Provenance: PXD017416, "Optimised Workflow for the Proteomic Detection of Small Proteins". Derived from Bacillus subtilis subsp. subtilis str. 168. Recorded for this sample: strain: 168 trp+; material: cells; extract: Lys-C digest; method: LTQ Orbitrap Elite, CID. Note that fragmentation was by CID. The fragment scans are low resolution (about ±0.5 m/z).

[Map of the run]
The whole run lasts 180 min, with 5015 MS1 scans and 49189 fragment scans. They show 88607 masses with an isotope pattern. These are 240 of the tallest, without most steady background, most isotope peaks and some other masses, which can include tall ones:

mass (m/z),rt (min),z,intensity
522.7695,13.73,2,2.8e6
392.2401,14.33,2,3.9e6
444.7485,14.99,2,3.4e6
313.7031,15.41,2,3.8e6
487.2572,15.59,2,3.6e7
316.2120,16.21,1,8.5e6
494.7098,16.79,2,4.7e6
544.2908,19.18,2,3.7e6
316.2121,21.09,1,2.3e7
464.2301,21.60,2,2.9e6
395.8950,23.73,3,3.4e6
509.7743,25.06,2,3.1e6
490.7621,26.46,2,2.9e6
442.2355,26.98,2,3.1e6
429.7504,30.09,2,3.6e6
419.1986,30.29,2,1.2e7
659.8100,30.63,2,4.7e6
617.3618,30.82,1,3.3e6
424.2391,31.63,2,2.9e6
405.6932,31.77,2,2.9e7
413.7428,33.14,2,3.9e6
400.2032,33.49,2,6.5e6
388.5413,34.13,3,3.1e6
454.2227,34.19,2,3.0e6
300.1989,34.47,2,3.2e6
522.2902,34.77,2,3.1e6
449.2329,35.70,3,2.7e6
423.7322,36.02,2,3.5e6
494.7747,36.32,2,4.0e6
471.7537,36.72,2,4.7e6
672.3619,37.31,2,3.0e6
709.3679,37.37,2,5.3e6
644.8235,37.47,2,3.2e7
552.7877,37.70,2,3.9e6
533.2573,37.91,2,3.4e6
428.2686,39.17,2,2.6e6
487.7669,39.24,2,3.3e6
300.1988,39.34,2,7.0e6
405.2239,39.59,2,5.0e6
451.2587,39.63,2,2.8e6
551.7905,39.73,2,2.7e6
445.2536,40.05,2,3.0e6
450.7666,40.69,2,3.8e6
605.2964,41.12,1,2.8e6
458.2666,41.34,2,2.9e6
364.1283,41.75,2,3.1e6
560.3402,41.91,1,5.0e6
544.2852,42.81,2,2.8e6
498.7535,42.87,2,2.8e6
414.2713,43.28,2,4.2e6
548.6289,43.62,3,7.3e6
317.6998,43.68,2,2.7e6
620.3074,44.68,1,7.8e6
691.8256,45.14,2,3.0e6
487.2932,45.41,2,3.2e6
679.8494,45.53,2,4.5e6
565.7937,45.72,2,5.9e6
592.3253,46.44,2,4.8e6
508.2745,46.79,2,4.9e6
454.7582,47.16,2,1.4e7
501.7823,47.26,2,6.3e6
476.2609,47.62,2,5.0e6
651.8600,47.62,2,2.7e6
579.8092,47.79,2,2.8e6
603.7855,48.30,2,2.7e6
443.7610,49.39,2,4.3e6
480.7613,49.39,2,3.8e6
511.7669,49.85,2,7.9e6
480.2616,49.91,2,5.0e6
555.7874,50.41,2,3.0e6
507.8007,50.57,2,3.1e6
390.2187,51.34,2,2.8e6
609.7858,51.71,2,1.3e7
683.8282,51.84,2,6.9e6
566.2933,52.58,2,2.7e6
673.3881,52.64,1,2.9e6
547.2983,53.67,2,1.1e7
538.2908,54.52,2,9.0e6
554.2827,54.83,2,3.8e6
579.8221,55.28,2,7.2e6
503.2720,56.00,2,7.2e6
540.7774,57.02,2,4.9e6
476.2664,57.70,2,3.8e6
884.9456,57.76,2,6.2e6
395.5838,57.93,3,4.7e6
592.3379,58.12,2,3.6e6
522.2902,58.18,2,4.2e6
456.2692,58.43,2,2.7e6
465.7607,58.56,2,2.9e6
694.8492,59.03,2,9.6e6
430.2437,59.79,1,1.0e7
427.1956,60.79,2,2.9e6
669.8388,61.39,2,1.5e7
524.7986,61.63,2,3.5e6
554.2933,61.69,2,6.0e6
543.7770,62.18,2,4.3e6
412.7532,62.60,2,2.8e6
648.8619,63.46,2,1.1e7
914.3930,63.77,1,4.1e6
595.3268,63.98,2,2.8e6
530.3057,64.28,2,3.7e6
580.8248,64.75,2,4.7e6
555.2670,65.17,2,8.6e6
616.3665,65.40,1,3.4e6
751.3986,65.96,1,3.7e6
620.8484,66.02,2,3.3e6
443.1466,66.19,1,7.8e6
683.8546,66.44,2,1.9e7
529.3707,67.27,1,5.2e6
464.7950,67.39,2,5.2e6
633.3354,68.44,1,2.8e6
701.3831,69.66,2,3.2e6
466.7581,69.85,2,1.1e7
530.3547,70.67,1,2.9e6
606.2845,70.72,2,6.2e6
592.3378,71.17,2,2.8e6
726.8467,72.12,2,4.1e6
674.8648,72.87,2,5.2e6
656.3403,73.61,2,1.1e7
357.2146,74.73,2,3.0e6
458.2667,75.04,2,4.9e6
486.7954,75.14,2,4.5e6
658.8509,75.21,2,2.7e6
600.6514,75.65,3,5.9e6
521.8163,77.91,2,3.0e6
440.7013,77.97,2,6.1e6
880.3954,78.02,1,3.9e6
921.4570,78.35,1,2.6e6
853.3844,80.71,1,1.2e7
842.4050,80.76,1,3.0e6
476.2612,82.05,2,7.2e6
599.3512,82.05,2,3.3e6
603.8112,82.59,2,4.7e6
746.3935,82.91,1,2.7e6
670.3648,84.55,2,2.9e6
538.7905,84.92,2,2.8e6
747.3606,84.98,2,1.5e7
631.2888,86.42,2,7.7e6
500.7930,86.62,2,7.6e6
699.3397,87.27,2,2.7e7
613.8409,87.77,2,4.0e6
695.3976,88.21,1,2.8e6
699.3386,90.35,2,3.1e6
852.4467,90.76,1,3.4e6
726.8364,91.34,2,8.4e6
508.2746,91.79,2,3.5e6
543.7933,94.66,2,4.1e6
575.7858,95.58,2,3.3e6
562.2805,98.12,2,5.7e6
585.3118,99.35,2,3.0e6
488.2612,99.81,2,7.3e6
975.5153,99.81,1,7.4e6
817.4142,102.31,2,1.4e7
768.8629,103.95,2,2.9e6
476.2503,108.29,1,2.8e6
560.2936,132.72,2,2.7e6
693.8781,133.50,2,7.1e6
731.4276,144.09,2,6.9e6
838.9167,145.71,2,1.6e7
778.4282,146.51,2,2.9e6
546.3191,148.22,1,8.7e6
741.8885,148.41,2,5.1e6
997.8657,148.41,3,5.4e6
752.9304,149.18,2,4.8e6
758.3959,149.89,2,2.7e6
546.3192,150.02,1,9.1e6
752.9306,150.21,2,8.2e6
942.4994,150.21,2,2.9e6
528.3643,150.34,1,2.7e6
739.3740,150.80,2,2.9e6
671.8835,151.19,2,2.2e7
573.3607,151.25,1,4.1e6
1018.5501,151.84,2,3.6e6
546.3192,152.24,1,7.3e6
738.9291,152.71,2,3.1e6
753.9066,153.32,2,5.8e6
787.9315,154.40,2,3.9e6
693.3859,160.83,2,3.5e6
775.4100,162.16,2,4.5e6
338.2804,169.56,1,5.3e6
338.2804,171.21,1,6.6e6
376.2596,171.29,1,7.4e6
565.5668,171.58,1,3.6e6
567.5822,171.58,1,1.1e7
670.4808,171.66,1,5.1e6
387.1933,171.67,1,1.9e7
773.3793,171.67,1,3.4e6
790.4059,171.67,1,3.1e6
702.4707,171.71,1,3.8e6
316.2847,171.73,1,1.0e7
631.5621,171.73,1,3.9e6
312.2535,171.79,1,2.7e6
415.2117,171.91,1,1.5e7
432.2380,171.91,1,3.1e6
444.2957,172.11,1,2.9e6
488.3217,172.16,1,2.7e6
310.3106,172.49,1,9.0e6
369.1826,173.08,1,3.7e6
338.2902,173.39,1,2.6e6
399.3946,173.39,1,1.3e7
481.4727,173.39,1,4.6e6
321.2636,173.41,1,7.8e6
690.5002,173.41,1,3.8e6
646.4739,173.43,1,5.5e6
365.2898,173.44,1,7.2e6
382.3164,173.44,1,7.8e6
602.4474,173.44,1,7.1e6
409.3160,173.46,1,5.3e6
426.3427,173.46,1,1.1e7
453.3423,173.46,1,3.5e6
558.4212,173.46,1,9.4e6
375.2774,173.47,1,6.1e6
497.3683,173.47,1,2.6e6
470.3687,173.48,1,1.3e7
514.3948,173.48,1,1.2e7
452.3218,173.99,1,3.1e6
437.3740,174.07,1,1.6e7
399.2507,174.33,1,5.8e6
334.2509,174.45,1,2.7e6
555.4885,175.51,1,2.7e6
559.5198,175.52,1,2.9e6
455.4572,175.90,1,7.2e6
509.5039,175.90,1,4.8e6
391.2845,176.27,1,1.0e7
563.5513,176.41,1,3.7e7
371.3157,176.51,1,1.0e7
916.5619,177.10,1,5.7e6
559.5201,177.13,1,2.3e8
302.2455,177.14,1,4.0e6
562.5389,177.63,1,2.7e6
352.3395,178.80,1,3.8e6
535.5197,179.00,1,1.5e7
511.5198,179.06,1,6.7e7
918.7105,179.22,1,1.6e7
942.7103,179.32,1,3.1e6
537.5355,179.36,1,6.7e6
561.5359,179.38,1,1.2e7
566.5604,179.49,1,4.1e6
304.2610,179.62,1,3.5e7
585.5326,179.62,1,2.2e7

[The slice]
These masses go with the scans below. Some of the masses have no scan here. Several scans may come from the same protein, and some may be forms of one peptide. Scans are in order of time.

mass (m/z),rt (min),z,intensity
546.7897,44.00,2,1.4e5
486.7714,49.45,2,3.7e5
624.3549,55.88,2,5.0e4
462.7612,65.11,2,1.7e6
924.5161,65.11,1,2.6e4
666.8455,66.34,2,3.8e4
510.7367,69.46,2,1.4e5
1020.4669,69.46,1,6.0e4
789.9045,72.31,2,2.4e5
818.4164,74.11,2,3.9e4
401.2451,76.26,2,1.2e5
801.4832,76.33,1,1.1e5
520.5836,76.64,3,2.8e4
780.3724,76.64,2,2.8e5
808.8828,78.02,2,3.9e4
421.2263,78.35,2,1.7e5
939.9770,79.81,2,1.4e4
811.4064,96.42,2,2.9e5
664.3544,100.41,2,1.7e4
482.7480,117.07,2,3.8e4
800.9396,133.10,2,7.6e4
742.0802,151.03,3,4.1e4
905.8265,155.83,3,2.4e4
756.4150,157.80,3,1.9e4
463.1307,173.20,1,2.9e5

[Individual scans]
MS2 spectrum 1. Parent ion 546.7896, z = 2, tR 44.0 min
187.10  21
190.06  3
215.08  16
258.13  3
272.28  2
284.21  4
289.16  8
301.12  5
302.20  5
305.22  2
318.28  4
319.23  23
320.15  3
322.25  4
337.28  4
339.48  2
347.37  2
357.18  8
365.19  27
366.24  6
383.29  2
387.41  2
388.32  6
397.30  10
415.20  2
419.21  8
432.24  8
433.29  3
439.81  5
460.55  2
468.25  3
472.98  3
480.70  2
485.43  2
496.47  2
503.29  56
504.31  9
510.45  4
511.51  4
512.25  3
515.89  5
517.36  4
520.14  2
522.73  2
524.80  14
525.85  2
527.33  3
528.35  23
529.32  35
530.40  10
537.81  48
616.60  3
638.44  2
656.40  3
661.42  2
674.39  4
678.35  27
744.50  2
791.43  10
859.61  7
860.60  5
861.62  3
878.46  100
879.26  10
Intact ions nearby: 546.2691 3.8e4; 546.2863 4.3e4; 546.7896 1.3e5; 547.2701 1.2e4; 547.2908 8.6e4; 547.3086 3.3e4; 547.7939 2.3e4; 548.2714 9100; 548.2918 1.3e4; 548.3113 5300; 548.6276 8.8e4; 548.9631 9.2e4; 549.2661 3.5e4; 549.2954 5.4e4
Peak annotations:
* 187.10 = a2 or y2-NH3
* 215.08 = b2
* 284.21 = b3-H2O
* 301.12 = y3-NH3
* 302.20 = b3
* 318.28 = y3
* 397.30 = b4-H2O
* 419.21 = y4
* 439.81 = y8++
* 528.35 = b5-H2O
* 529.32 = y5-H2O or b5-NH3
* 537.81 = prec-H2O++
* 656.40 = b6-H2O
* 674.39 = b6
* 678.35 = y6
* 791.43 = y7
* 878.46 = y8
* 879.26 = y8 isotope
Best candidate: TISIMQTNGK
Reliability: 0.99
Protein: Iron(3+)-hydroxamate-binding protein FhuD (fhuD, P37580)

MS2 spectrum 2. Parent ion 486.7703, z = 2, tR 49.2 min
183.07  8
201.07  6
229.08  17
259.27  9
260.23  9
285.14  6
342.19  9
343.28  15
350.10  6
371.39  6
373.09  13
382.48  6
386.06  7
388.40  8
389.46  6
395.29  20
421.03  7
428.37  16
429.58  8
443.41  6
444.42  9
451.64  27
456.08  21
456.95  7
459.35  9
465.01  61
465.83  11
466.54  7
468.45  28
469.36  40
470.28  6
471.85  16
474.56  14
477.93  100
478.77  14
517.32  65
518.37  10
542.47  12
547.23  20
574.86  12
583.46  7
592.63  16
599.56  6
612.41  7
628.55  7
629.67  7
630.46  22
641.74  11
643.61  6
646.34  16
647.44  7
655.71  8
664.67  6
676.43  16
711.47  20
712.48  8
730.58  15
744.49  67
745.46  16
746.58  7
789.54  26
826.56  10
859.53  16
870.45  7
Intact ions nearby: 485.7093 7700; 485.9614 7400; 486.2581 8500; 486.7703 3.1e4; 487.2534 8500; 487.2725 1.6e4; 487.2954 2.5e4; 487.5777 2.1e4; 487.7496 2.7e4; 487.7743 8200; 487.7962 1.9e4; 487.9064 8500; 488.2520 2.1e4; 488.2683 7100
Peak annotations:
* 229.08 = b2
* 259.27 = y4++
* 260.23 = y2
* 343.28 = b3
* 388.40 = y3
* 477.93 = prec-H2O++
* 517.32 = y4
* 518.37 = y4 isotope
* 612.41 = y5-H2O
* 630.46 = y5
* 744.49 = y6
* 745.46 = y6 isotope
* 826.56 = b7
* 859.53 = y7
Best candidate: LDNIEQLK
Reliability: 0.99
Protein: Iron(3+)-hydroxamate-binding protein FhuD (fhuD, P37580)

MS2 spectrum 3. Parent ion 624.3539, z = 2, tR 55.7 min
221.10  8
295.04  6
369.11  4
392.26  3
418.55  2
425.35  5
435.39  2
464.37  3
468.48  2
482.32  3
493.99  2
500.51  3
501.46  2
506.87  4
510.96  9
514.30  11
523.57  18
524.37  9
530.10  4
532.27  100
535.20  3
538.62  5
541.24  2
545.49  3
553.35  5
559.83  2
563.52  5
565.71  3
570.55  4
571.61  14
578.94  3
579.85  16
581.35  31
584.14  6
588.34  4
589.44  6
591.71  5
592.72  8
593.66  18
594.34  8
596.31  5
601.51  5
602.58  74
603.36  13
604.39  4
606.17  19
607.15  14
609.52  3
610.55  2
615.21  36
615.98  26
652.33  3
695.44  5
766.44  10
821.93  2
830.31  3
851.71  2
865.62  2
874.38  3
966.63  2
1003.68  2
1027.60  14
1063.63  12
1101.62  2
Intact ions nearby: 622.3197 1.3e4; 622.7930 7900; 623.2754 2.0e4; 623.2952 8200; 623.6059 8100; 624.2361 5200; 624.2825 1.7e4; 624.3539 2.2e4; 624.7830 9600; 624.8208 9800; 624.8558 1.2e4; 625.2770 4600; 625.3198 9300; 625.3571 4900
Peak annotations:
* 425.35 = y3
* 464.37 = b5-H2O
* 482.32 = b5
* 523.57 = y9-H2O++
* 532.27 = y9++
* 553.35 = b6
* 596.31 = y4
* 615.21 = prec-H2O++
* 652.33 = b7
* 695.44 = y5
* 766.44 = y6
* 865.62 = y7
* 966.63 = y8
* 1063.63 = y9
* 1101.62 = b10
Best candidate: IAPTVAVK[Carbamyl]YDK
Reliability: 0.80
Alternative assignments: IAPTVAVKYDK[Carbamyl], probability 0.05
Same sequence; the site is what is uncertain.
Protein: Iron(3+)-hydroxamate-binding protein FhuD (fhuD, P37580)

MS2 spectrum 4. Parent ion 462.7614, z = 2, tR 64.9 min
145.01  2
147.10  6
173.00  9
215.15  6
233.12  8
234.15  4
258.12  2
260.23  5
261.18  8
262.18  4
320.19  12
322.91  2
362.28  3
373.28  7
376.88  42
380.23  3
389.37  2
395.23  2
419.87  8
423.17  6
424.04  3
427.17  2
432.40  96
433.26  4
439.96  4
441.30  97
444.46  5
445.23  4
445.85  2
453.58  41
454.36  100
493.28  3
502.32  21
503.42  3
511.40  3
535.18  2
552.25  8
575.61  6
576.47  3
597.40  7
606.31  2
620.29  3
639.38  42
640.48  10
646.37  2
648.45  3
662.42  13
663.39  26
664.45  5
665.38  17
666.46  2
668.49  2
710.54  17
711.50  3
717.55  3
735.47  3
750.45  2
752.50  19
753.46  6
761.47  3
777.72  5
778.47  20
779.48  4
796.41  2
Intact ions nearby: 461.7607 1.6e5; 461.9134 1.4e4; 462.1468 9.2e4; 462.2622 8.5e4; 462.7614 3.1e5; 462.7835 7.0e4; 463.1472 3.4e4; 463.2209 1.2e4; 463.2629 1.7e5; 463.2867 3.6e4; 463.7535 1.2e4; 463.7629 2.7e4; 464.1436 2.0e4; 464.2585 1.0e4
Peak annotations:
* 145.01 = a1
* 147.10 = y1
* 173.00 = b1
* 258.12 = a2
* 260.23 = y2
* 320.19 = y5++
* 373.28 = y3
* 376.88 = y6++
* 395.23 = a3
* 423.17 = b3
* 453.58 = prec-H2O++
* 502.32 = y4
* 503.42 = y4 isotope
* 552.25 = b4
* 639.38 = y5
* 640.48 = y5 isotope
* 665.38 = b5
* 666.46 = b5 isotope
* 735.47 = y6-NH3
* 752.50 = y6
* 753.46 = y6 isotope
* 778.47 = b6
* 779.48 = b6 isotope
Best candidate: [Carbamyl]-EIHELIK
Reliability: 0.85
Protein: Biotin carboxyl carrier protein of acetyl-CoA carboxylase (accB, P49786)

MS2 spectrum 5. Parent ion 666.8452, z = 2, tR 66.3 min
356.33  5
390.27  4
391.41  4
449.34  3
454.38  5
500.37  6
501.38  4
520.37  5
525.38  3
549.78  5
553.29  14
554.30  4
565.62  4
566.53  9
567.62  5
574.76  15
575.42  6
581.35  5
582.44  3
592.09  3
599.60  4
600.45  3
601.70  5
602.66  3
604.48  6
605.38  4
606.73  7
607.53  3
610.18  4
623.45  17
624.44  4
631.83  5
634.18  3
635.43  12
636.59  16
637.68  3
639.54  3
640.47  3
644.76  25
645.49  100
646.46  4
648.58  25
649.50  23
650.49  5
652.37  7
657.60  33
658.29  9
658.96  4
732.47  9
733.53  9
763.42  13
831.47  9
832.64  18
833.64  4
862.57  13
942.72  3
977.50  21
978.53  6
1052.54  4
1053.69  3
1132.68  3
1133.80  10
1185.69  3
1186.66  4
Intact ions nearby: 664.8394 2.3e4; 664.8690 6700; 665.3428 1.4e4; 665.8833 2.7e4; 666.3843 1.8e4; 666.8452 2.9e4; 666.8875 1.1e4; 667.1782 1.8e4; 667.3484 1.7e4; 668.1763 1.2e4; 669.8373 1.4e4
Peak annotations:
* 356.33 = b3
* 391.41 = y3
* 454.38 = b4-NH3
* 520.37 = y4
* 553.29 = b5-NH3
* 554.30 = b5-NH3 isotope
* 574.76 = y9++
* 635.43 = y5
* 657.60 = prec-H2O++
* 763.42 = y6
* 862.57 = y7
* 942.72 = b8
* 977.50 = y8
* 978.53 = y8 isotope
* 1186.66 = b10
Best candidate: LAK[Carbamyl]DVQDEMLK
Reliability: 0.70
Alternative assignments: [Carbamyl]-LAKDVQDEMLK, probability 0.15
Same sequence; the site is what is uncertain.
Protein: 3-oxoacyl-[acyl-carrier-protein] reductase FabG (fabG, P51831)

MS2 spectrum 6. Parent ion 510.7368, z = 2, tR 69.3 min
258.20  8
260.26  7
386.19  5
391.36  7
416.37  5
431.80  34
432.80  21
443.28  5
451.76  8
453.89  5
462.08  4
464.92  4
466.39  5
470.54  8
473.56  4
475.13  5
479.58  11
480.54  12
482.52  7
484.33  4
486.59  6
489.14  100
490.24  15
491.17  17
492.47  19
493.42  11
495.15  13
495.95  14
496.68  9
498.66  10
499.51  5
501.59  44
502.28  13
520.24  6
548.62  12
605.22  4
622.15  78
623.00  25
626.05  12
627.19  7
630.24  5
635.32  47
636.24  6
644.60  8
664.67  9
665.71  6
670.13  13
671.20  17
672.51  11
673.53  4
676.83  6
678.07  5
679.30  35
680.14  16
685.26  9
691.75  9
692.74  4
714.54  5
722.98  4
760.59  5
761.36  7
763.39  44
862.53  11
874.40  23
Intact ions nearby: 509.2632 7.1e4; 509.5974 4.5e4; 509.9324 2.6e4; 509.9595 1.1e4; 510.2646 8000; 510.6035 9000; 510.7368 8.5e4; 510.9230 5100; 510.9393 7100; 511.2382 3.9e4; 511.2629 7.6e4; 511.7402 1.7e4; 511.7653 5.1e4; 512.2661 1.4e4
Peak annotations:
* 258.20 = b2
* 260.26 = y2
* 386.19 = b3
* 391.36 = y3
* 431.80 = y7++
* 501.59 = prec-H2O++
* 520.24 = y4
* 630.24 = b5
* 635.32 = y5
* 636.24 = y5 isotope
* 761.36 = b6
* 763.39 = y6
* 862.53 = y7
* 874.40 = b7
Best candidate: [Carbamyl]-DVQDEMLK
Reliability: 0.90
Protein: 3-oxoacyl-[acyl-carrier-protein] reductase FabG (fabG, P51831)

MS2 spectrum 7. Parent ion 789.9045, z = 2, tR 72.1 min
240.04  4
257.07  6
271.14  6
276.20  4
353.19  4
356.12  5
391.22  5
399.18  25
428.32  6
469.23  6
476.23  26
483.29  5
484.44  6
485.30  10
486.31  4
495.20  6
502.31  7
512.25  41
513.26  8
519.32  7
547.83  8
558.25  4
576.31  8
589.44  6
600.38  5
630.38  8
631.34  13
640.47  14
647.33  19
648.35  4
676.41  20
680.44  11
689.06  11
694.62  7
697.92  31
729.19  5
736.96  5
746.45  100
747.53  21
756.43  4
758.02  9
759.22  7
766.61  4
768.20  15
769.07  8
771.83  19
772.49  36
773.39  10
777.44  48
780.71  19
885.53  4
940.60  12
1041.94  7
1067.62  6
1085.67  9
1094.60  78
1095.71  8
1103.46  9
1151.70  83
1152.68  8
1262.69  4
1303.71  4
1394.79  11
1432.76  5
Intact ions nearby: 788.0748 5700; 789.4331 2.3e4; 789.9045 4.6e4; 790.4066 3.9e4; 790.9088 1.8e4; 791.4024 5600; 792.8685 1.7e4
Peak annotations:
* 276.20 = y2
* 428.32 = b4
* 476.23 = y4
* 485.30 = b5
* 486.31 = b5 isotope
* 547.83 = y10++
* 576.31 = y11++
* 589.44 = y5
* 631.34 = y12-H2O++
* 640.47 = y12++
* 676.41 = y6
* 689.06 = y13-H2O++
* 697.92 = y13++
* 777.44 = y7
* 780.71 = prec-H2O++
* 885.53 = b9-H2O
* 940.60 = y8
* 1085.67 = b11-H2O
* 1094.60 = y10
* 1095.71 = y10 isotope
* 1103.46 = b11
* 1151.70 = y11
* 1152.68 = y11 isotope
* 1262.69 = y12-NH3
* 1303.71 = b13
* 1394.79 = y13
* 1432.76 = b14
Best candidate: AIDQGPGYTSISLEK
Reliability: 0.99
Protein: Iron(3+)-hydroxamate-binding protein FhuD (fhuD, P37580)

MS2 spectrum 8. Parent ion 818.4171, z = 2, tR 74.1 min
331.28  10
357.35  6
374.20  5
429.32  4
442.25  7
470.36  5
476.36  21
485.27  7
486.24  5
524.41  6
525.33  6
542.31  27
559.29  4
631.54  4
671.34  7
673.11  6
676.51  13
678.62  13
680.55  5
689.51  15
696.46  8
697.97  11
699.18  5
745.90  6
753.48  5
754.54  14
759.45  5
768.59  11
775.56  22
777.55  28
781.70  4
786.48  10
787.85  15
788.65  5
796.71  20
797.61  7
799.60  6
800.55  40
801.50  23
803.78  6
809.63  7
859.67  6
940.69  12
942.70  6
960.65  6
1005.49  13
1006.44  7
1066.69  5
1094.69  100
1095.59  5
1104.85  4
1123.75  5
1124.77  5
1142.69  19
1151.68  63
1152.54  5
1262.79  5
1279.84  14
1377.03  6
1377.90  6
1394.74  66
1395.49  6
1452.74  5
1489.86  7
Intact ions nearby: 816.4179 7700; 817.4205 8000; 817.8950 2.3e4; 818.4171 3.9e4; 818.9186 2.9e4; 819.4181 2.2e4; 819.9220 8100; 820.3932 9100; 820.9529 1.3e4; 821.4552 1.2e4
Compared with scan 7, this peptide measures about 57.03 Da heavier. Recurring here: that scan's y4, y6, y7, y8, y10, y11, y13 and y13++. Moved by the same mass: that scan's b4 to 485.27, b5 to 542.31.
Peak annotations:
* 357.35 = b3
* 476.36 = y4
* 485.27 = b4
* 524.41 = b5-H2O
* 542.31 = b5
* 676.51 = y6
* 696.46 = b7
* 697.97 = y13++
* 754.54 = y14++
* 759.45 = y7-H2O
* 777.55 = y7
* 809.63 = prec-H2O++
* 940.69 = y8
* 960.65 = b9
* 1094.69 = y10
* 1095.59 = y10 isotope
* 1142.69 = b11-H2O
* 1151.68 = y11
* 1152.54 = y11 isotope
* 1262.79 = y12-NH3
* 1279.84 = y12
* 1394.74 = y13
Best candidate: [Carbamidomethyl]-AIDQGPGYTSISLEK
Reliability: 0.75
Protein: Iron(3+)-hydroxamate-binding protein FhuD (fhuD, P37580), if the peptide is right

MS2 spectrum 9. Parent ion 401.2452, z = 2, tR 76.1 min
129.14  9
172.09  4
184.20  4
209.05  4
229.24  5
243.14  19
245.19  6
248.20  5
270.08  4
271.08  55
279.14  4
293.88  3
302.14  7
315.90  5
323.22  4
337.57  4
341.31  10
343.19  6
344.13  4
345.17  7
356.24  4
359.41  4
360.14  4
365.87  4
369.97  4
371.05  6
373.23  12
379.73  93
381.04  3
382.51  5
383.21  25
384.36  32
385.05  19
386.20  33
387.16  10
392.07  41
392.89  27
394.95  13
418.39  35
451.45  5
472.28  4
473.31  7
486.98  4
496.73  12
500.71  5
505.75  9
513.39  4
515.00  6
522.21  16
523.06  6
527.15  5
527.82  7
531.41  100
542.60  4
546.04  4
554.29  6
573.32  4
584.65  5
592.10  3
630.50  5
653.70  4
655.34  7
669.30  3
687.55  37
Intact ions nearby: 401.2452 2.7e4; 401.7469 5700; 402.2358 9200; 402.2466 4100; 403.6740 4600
Peak annotations:
* 129.14 = y1-H2O
* 172.09 = b2
* 243.14 = a3
* 248.20 = y2
* 271.08 = b3
* 384.36 = b4
* 392.07 = prec-H2O++
* 418.39 = y4
* 513.39 = y5-H2O
* 531.41 = y5
* 554.29 = b6
* 630.50 = y6
* 655.34 = b7
* 687.55 = y7
Best candidate: [Carbamyl]-AGVIGLTK
Reliability: 0.85
Protein: 3-oxoacyl-[acyl-carrier-protein] reductase FabG (fabG, P51831)

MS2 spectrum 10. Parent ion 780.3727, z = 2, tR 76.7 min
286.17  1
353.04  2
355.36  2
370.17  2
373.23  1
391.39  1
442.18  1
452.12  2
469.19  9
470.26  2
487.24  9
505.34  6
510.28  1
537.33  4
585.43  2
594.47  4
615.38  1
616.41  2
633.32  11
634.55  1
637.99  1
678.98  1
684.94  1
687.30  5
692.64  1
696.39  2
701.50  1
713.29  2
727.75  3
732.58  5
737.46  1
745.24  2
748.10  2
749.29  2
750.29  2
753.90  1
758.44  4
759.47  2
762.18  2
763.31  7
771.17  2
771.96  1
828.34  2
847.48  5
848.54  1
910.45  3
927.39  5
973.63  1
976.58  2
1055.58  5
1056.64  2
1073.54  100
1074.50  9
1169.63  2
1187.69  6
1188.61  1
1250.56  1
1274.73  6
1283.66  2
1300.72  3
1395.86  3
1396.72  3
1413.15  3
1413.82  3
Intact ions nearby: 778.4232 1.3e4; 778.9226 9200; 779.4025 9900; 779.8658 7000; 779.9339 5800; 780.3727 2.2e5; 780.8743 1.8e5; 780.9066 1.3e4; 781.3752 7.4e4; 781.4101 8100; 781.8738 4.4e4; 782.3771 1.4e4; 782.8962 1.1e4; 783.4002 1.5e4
Peak annotations:
* 469.19 = b5-H2O
* 487.24 = b5
* 505.34 = y4
* 537.33 = y9++
* 594.47 = y10++
* 633.32 = y5
* 687.30 = y12++
* 732.58 = y6
* 847.48 = y7
* 848.54 = y7 isotope
* 910.45 = b9-NH3
* 927.39 = b9
* 976.58 = y8
* 1073.54 = y9
* 1074.50 = y9 isotope
* 1187.69 = y10
* 1188.61 = y10 isotope
* 1274.73 = y11
* 1283.66 = b12-NH3
* 1300.72 = b12
* 1395.86 = b13-H2O
* 1396.72 = b13-NH3
* 1413.82 = b13
Best candidate: ADVSNPEDVQNMIK
Reliability: 0.99
Protein: 3-oxoacyl-[acyl-carrier-protein] reductase FabG (fabG, P51831)

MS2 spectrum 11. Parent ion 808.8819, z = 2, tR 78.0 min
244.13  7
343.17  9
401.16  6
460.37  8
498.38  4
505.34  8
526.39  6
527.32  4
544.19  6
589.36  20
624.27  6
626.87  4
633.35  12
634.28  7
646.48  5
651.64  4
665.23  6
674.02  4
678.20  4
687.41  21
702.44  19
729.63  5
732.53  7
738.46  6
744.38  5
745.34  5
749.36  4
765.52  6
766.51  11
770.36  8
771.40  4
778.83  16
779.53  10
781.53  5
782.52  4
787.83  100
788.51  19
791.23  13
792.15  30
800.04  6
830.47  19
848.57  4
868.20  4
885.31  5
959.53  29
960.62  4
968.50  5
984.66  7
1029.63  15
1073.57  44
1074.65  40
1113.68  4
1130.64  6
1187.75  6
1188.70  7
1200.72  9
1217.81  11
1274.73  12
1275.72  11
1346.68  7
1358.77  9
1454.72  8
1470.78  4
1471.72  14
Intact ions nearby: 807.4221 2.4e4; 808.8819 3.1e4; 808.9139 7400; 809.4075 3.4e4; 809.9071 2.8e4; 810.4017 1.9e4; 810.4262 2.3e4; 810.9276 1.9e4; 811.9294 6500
Compared with scan 10, the neutral mass is about 57.02 Da heavier. Shared peaks include that scan's y4, y5, y6, y9, y10, y11 and y12++. Moved by the same mass: scan 10's b5 to 544.19.
Peak annotations:
* 244.13 = b2
* 343.17 = b3
* 505.34 = y4
* 526.39 = b5-H2O
* 544.19 = b5
* 624.27 = b6-NH3
* 633.35 = y5
* 687.41 = y12++
* 732.53 = y6
* 770.36 = b7
* 771.40 = b7 isotope
* 800.04 = prec-H2O++
* 830.47 = y7-NH3
* 885.31 = b8
* 959.53 = y8-NH3
* 960.62 = y8-NH3 isotope
* 1073.57 = y9
* 1187.75 = y10
* 1274.73 = y11
* 1275.72 = y11 isotope
* 1471.72 = y13-NH3
Best candidate: [Carbamidomethyl]-ADVSNPEDVQNMIK
Reliability: 0.80
Protein: 3-oxoacyl-[acyl-carrier-protein] reductase FabG (fabG, P51831), if the peptide is right

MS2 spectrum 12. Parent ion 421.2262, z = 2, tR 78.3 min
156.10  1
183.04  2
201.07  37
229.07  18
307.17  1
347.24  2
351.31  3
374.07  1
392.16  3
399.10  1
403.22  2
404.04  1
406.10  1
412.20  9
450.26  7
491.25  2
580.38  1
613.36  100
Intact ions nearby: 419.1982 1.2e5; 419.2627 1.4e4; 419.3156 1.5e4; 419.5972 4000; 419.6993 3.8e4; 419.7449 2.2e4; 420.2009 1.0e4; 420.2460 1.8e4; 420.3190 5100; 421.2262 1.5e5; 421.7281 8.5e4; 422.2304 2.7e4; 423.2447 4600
Peak annotations:
* 201.07 = a2
* 229.07 = b2
* 351.31 = y3
* 392.16 = b3
* 412.20 = prec-H2O++
* 450.26 = y4
* 491.25 = b4
* 613.36 = y5
Best candidate: DIYVFGK
Reliability: 0.95
Protein: Iron(3+)-hydroxamate-binding protein FhuD (fhuD, P37580)

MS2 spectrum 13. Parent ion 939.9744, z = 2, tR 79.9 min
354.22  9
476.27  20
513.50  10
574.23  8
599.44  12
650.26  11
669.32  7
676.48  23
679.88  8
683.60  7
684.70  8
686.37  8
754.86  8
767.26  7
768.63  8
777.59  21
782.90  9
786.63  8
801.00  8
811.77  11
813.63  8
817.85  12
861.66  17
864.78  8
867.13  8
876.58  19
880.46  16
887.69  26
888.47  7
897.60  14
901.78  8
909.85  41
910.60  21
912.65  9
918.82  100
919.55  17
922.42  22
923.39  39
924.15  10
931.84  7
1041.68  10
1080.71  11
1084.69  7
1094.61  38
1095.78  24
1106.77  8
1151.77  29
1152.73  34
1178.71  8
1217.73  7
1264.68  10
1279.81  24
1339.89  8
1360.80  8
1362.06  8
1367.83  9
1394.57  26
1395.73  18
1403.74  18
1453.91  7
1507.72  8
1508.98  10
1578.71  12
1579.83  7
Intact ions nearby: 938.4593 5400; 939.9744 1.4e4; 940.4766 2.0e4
Against scan 7, this peptide measures about 300.14 Da heavier. The peaks in common include scan 7's y4, y6, y7, y10, y11 and y13. Shifted by that mass: that scan's b11 to 1403.74 (b13 here).
Peak annotations:
* 354.22 = b3-H2O
* 476.27 = y4
* 676.48 = y6
* 767.26 = b7-H2O
* 768.63 = b7-NH3
* 777.59 = y7
* 867.13 = b16++
* 922.42 = b9-NH3 or y8-H2O
* 1084.69 = b10-H2O
* 1094.61 = y10
* 1095.78 = y10 isotope
* 1151.77 = y11
* 1279.81 = y12
* 1394.57 = y13
* 1395.73 = y13 isotope
* 1403.74 = b13
* 1507.72 = y14
* 1578.71 = y15
* 1579.83 = y15 isotope
Best candidate: [Carbamyl]-EKAIDQGPGYTSISLEK
Reliability: 0.70
Alternative assignments: EK[Carbamyl]AIDQGPGYTSISLEK, probability 0.15
Same sequence; the site is what is uncertain.
Protein: Iron(3+)-hydroxamate-binding protein FhuD (fhuD, P37580)

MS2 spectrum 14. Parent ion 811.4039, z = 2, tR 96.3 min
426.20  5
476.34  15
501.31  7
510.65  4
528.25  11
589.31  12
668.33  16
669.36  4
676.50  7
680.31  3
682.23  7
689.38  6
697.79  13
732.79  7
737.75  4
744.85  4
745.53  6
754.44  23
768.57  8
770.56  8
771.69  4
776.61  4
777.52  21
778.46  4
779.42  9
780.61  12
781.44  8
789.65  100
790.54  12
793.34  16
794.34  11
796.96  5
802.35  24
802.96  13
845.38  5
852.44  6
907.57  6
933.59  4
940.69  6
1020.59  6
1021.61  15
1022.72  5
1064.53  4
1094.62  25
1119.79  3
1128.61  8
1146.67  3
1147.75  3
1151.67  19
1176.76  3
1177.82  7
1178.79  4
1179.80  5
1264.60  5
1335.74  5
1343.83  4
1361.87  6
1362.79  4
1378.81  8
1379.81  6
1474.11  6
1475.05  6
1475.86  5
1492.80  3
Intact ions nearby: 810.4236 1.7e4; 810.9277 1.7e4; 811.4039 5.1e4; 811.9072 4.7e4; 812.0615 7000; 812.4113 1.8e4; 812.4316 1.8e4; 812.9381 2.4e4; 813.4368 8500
Against scan 7, this peptide measures about 43.00 Da heavier. The peaks in common include scan 7's y4, y5, y6, y7, y10, y11 and y13++. Moved by the same mass: scan 7's b5 to 528.25, b11 to 1146.67.
Peak annotations:
* 476.34 = y4
* 528.25 = b5
* 589.31 = y5
* 676.50 = y6
* 682.23 = b7
* 697.79 = y13++
* 754.44 = y14++
* 777.52 = y7
* 778.46 = y7 isotope
* 802.35 = prec-H2O++
* 845.38 = b8
* 1094.62 = y10
* 1128.61 = b11-H2O
* 1146.67 = b11
* 1151.67 = y11
Best candidate: [Carbamyl]-AIDQGPGYTSISLEK
Reliability: 0.85
Protein: Iron(3+)-hydroxamate-binding protein FhuD (fhuD, P37580)

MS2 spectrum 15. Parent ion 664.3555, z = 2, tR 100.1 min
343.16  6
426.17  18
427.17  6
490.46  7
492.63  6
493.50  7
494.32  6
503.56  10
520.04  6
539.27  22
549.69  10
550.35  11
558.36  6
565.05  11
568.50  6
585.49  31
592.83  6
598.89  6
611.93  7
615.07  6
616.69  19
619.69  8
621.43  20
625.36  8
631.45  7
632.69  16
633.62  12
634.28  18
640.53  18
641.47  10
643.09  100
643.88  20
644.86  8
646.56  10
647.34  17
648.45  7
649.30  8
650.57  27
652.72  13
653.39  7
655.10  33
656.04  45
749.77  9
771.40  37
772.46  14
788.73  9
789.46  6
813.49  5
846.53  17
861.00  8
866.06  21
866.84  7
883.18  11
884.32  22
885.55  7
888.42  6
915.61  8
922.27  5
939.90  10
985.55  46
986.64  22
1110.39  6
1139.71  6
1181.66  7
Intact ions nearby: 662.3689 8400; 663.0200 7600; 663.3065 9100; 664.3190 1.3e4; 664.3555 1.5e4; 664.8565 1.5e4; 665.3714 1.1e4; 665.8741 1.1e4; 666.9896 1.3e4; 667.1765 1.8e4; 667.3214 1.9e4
Peak annotations:
* 343.16 = b3
* 426.17 = y4 or b4-H2O
* 539.27 = y5 or b5-H2O
* 549.69 = y10++
* 585.49 = y11++
* 655.10 = prec-H2O++
* 771.40 = y7
* 772.46 = y7 isotope
* 789.46 = b7
* 884.32 = y8 or b8-H2O
* 985.55 = y9
* 986.64 = y9 isotope
* 1110.39 = b10
* 1181.66 = b11
Best candidate: [Carbamyl]-DAITLMTLHAAK
Reliability: 0.80
Protein: ATP-dependent DNA helicase PcrA (pcrA, O34580), if the peptide is right

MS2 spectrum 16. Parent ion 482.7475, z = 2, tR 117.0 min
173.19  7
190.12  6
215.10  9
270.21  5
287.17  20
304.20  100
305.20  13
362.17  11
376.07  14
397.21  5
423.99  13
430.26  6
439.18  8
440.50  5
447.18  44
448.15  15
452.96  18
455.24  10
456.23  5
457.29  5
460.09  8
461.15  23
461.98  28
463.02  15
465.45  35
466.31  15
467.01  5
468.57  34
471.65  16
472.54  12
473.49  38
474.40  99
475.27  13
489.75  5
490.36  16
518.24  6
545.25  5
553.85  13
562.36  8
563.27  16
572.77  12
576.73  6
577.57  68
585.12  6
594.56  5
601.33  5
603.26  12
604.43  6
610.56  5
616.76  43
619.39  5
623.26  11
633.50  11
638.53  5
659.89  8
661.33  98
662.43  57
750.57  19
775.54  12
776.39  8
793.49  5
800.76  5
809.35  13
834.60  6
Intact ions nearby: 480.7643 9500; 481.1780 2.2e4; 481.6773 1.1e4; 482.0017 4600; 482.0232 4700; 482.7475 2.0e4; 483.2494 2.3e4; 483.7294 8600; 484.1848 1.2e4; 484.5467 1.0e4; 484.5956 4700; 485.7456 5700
Peak annotations: -
Best candidate: no peptide assigned

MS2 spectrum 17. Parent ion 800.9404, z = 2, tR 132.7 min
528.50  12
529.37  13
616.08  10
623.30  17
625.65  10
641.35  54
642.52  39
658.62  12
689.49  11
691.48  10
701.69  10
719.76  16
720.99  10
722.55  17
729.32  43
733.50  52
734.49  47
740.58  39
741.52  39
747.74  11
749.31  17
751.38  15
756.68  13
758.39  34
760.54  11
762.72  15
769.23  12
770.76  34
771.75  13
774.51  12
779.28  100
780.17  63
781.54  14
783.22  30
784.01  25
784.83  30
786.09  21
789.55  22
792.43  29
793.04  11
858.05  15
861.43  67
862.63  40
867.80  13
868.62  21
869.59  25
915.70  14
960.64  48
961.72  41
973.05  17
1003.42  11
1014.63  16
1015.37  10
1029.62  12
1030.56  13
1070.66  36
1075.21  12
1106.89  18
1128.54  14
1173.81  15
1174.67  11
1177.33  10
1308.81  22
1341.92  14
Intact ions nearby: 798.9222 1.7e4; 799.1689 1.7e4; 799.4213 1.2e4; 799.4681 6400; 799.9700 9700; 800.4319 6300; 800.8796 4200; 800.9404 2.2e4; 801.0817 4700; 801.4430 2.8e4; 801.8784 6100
Peak annotations:
* 641.35 = b6
* 722.55 = b7-H2O
* 729.32 = y14++
* 733.50 = y6
* 740.58 = b7
* 861.43 = y8
* 862.63 = y8 isotope
* 868.62 = b9
* 960.64 = y9
* 1173.81 = y11
* 1174.67 = y11 isotope
Best candidate: [Carbamyl]-TLGINVVGAPENVFK
Reliability: 0.35
Protein: Iron(3+)-hydroxamate-binding protein FhuD (fhuD, P37580), if the peptide is right

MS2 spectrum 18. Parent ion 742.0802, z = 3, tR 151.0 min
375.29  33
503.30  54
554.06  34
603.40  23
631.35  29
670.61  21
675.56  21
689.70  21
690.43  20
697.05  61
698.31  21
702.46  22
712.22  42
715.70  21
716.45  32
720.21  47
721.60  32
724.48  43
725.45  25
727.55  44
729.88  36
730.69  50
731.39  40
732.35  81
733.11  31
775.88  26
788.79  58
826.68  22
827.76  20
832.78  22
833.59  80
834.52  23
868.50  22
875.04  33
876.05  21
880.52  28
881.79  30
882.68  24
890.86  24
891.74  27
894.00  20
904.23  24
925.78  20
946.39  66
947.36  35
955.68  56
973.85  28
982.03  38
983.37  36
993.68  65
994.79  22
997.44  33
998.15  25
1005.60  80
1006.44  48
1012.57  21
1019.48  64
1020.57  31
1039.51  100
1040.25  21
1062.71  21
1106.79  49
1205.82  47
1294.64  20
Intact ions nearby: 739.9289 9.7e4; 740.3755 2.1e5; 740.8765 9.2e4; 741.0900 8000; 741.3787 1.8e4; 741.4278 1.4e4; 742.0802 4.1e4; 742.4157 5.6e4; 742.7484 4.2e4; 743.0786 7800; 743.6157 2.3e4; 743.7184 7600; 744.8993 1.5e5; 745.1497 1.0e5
Peak annotations:
* 375.29 = y3
* 503.30 = y5
* 554.06 = b10++
* 603.40 = b11++
* 631.35 = y6
* 729.88 = y13++
* 732.35 = y7
* 826.68 = y15-H2O++
* 833.59 = y8
* 834.52 = y8 isotope
* 880.52 = b8
* 925.78 = b17++
* 983.37 = b18++
* 993.68 = b9
* 994.79 = b9 isotope
* 1019.48 = y9
* 1020.57 = y9 isotope
* 1039.51 = b19++
* 1106.79 = b10
* 1205.82 = b11
Best candidate: VIDLNPDLIIVWTTQGADIK
Reliability: 0.99
Protein: Iron(3+)-hydroxamate-binding protein FhuD (fhuD, P37580)

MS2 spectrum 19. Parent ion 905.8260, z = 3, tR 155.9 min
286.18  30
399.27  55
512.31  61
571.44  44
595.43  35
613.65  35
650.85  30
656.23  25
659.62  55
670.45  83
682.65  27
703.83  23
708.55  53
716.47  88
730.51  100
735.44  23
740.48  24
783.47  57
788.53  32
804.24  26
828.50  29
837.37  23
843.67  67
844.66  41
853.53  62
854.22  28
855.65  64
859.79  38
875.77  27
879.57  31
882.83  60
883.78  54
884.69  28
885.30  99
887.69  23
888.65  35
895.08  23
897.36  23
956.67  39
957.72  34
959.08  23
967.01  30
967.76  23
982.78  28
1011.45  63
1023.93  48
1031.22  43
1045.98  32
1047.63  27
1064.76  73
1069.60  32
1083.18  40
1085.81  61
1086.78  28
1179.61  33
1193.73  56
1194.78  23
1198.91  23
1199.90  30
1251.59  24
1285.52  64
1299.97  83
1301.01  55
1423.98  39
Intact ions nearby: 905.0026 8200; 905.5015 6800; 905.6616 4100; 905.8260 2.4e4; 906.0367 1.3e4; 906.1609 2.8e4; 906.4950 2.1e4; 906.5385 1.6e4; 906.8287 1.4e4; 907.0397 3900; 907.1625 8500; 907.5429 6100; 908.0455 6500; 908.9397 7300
Peak annotations:
* 571.44 = b5
* 656.23 = b12++
* 670.45 = b6
* 703.83 = y12++ or b13-H2O++
* 716.47 = y6
* 783.47 = b7
* 967.01 = y17++
* 1011.45 = b9
* 1023.93 = y18++
* 1047.63 = y9-NH3
* 1064.76 = y9
* 1193.73 = y10
* 1194.78 = y10 isotope
* 1285.52 = b23++
* 1423.98 = b13
Best candidate: [Carbamyl]-GEIVEVLVENGQLVEYGQPLFLVK
Reliability: 0.40
Protein: Biotin carboxyl carrier protein of acetyl-CoA carboxylase (accB, P49786), if the peptide is right

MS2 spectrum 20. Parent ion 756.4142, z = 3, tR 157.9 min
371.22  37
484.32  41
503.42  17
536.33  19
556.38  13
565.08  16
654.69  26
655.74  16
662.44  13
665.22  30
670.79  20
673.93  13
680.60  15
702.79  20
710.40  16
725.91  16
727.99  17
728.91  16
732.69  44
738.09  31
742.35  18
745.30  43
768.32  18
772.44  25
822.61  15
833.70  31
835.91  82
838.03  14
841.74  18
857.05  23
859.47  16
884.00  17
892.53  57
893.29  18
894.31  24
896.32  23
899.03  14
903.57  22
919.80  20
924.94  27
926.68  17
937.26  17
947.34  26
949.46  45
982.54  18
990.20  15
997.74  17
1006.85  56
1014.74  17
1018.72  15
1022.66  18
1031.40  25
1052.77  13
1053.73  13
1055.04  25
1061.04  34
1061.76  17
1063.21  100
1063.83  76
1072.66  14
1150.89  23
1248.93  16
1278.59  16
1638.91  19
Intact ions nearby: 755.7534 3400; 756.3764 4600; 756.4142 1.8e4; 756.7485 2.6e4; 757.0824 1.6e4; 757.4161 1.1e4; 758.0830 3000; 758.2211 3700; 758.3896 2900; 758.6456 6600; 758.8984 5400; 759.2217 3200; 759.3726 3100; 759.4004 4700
Peak annotations:
* 371.22 = b3
* 484.32 = b4
* 503.42 = y5
* 732.69 = y7
* 833.70 = y8
* 835.91 = y15++
* 892.53 = y16++
* 947.34 = b17++
* 949.46 = y17++
* 1006.85 = y18++
* 1018.72 = b9-H2O
* 1061.04 = b19++
* 1063.21 = y19++
* 1248.93 = b11
Best candidate: [Carbamyl]-VIDLNPDLIIVWTTQGADIK
Reliability: 0.40
Protein: Iron(3+)-hydroxamate-binding protein FhuD (fhuD, P37580), if the peptide is right

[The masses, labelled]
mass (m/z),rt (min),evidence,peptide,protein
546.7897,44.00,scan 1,TISIMQTNGK,fhuD
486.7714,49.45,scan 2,LDNIEQLK,fhuD
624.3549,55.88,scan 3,IAPTVAVK[Carbamyl]YDK (site uncertain),fhuD
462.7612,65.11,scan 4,[Carbamyl]-EIHELIK,accB
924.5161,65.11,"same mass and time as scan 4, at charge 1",[Carbamyl]-EIHELIK,accB
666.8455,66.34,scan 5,LAK[Carbamyl]DVQDEMLK (site uncertain),fabG
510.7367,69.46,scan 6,[Carbamyl]-DVQDEMLK,fabG
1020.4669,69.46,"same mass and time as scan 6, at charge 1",[Carbamyl]-DVQDEMLK,fabG
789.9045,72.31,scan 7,AIDQGPGYTSISLEK,fhuD
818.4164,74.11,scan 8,[Carbamidomethyl]-AIDQGPGYTSISLEK (uncertain),"fhuD, if the peptide is right"
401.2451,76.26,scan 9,[Carbamyl]-AGVIGLTK,fabG
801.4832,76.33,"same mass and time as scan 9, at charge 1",[Carbamyl]-AGVIGLTK,fabG
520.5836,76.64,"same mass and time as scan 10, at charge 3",ADVSNPEDVQNMIK,fabG
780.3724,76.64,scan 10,ADVSNPEDVQNMIK,fabG
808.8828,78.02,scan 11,[Carbamidomethyl]-ADVSNPEDVQNMIK (uncertain),"fabG, if the peptide is right"
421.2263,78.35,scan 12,DIYVFGK,fhuD
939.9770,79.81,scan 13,[Carbamyl]-EKAIDQGPGYTSISLEK (site uncertain),fhuD
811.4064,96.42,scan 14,[Carbamyl]-AIDQGPGYTSISLEK,fhuD
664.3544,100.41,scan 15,[Carbamyl]-DAITLMTLHAAK (uncertain),"pcrA, if the peptide is right"
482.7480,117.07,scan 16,unknown,-
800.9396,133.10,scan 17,[Carbamyl]-TLGINVVGAPENVFK (only a guess),"fhuD, if the peptide is right"
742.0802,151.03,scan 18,VIDLNPDLIIVWTTQGADIK,fhuD
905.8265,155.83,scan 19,[Carbamyl]-GEIVEVLVENGQLVEYGQPLFLVK (only a guess),"accB, if the peptide is right"
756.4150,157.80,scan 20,[Carbamyl]-VIDLNPDLIIVWTTQGADIK (only a guess),"fhuD, if the peptide is right"
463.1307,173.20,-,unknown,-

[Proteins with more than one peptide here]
- Scans 1, 2, 3, 7, 12, 13, 14 and 18: 7 peptides of Iron(3+)-hydroxamate-binding protein FhuD (fhuD, P37580). These scans cover residues 111-130, 135-153, 191-207 and 230-246 of its 315 residues. Scans 8, 17 and 20 may belong here too.
- Scans 5, 6, 9 and 10: 4 peptides of 3-oxoacyl-[acyl-carrier-protein] reductase FabG (fabG, P51831). These scans cover residues 61-74, 159-166 and 195-205 of its 246 residues. Scan 11 may belong here too.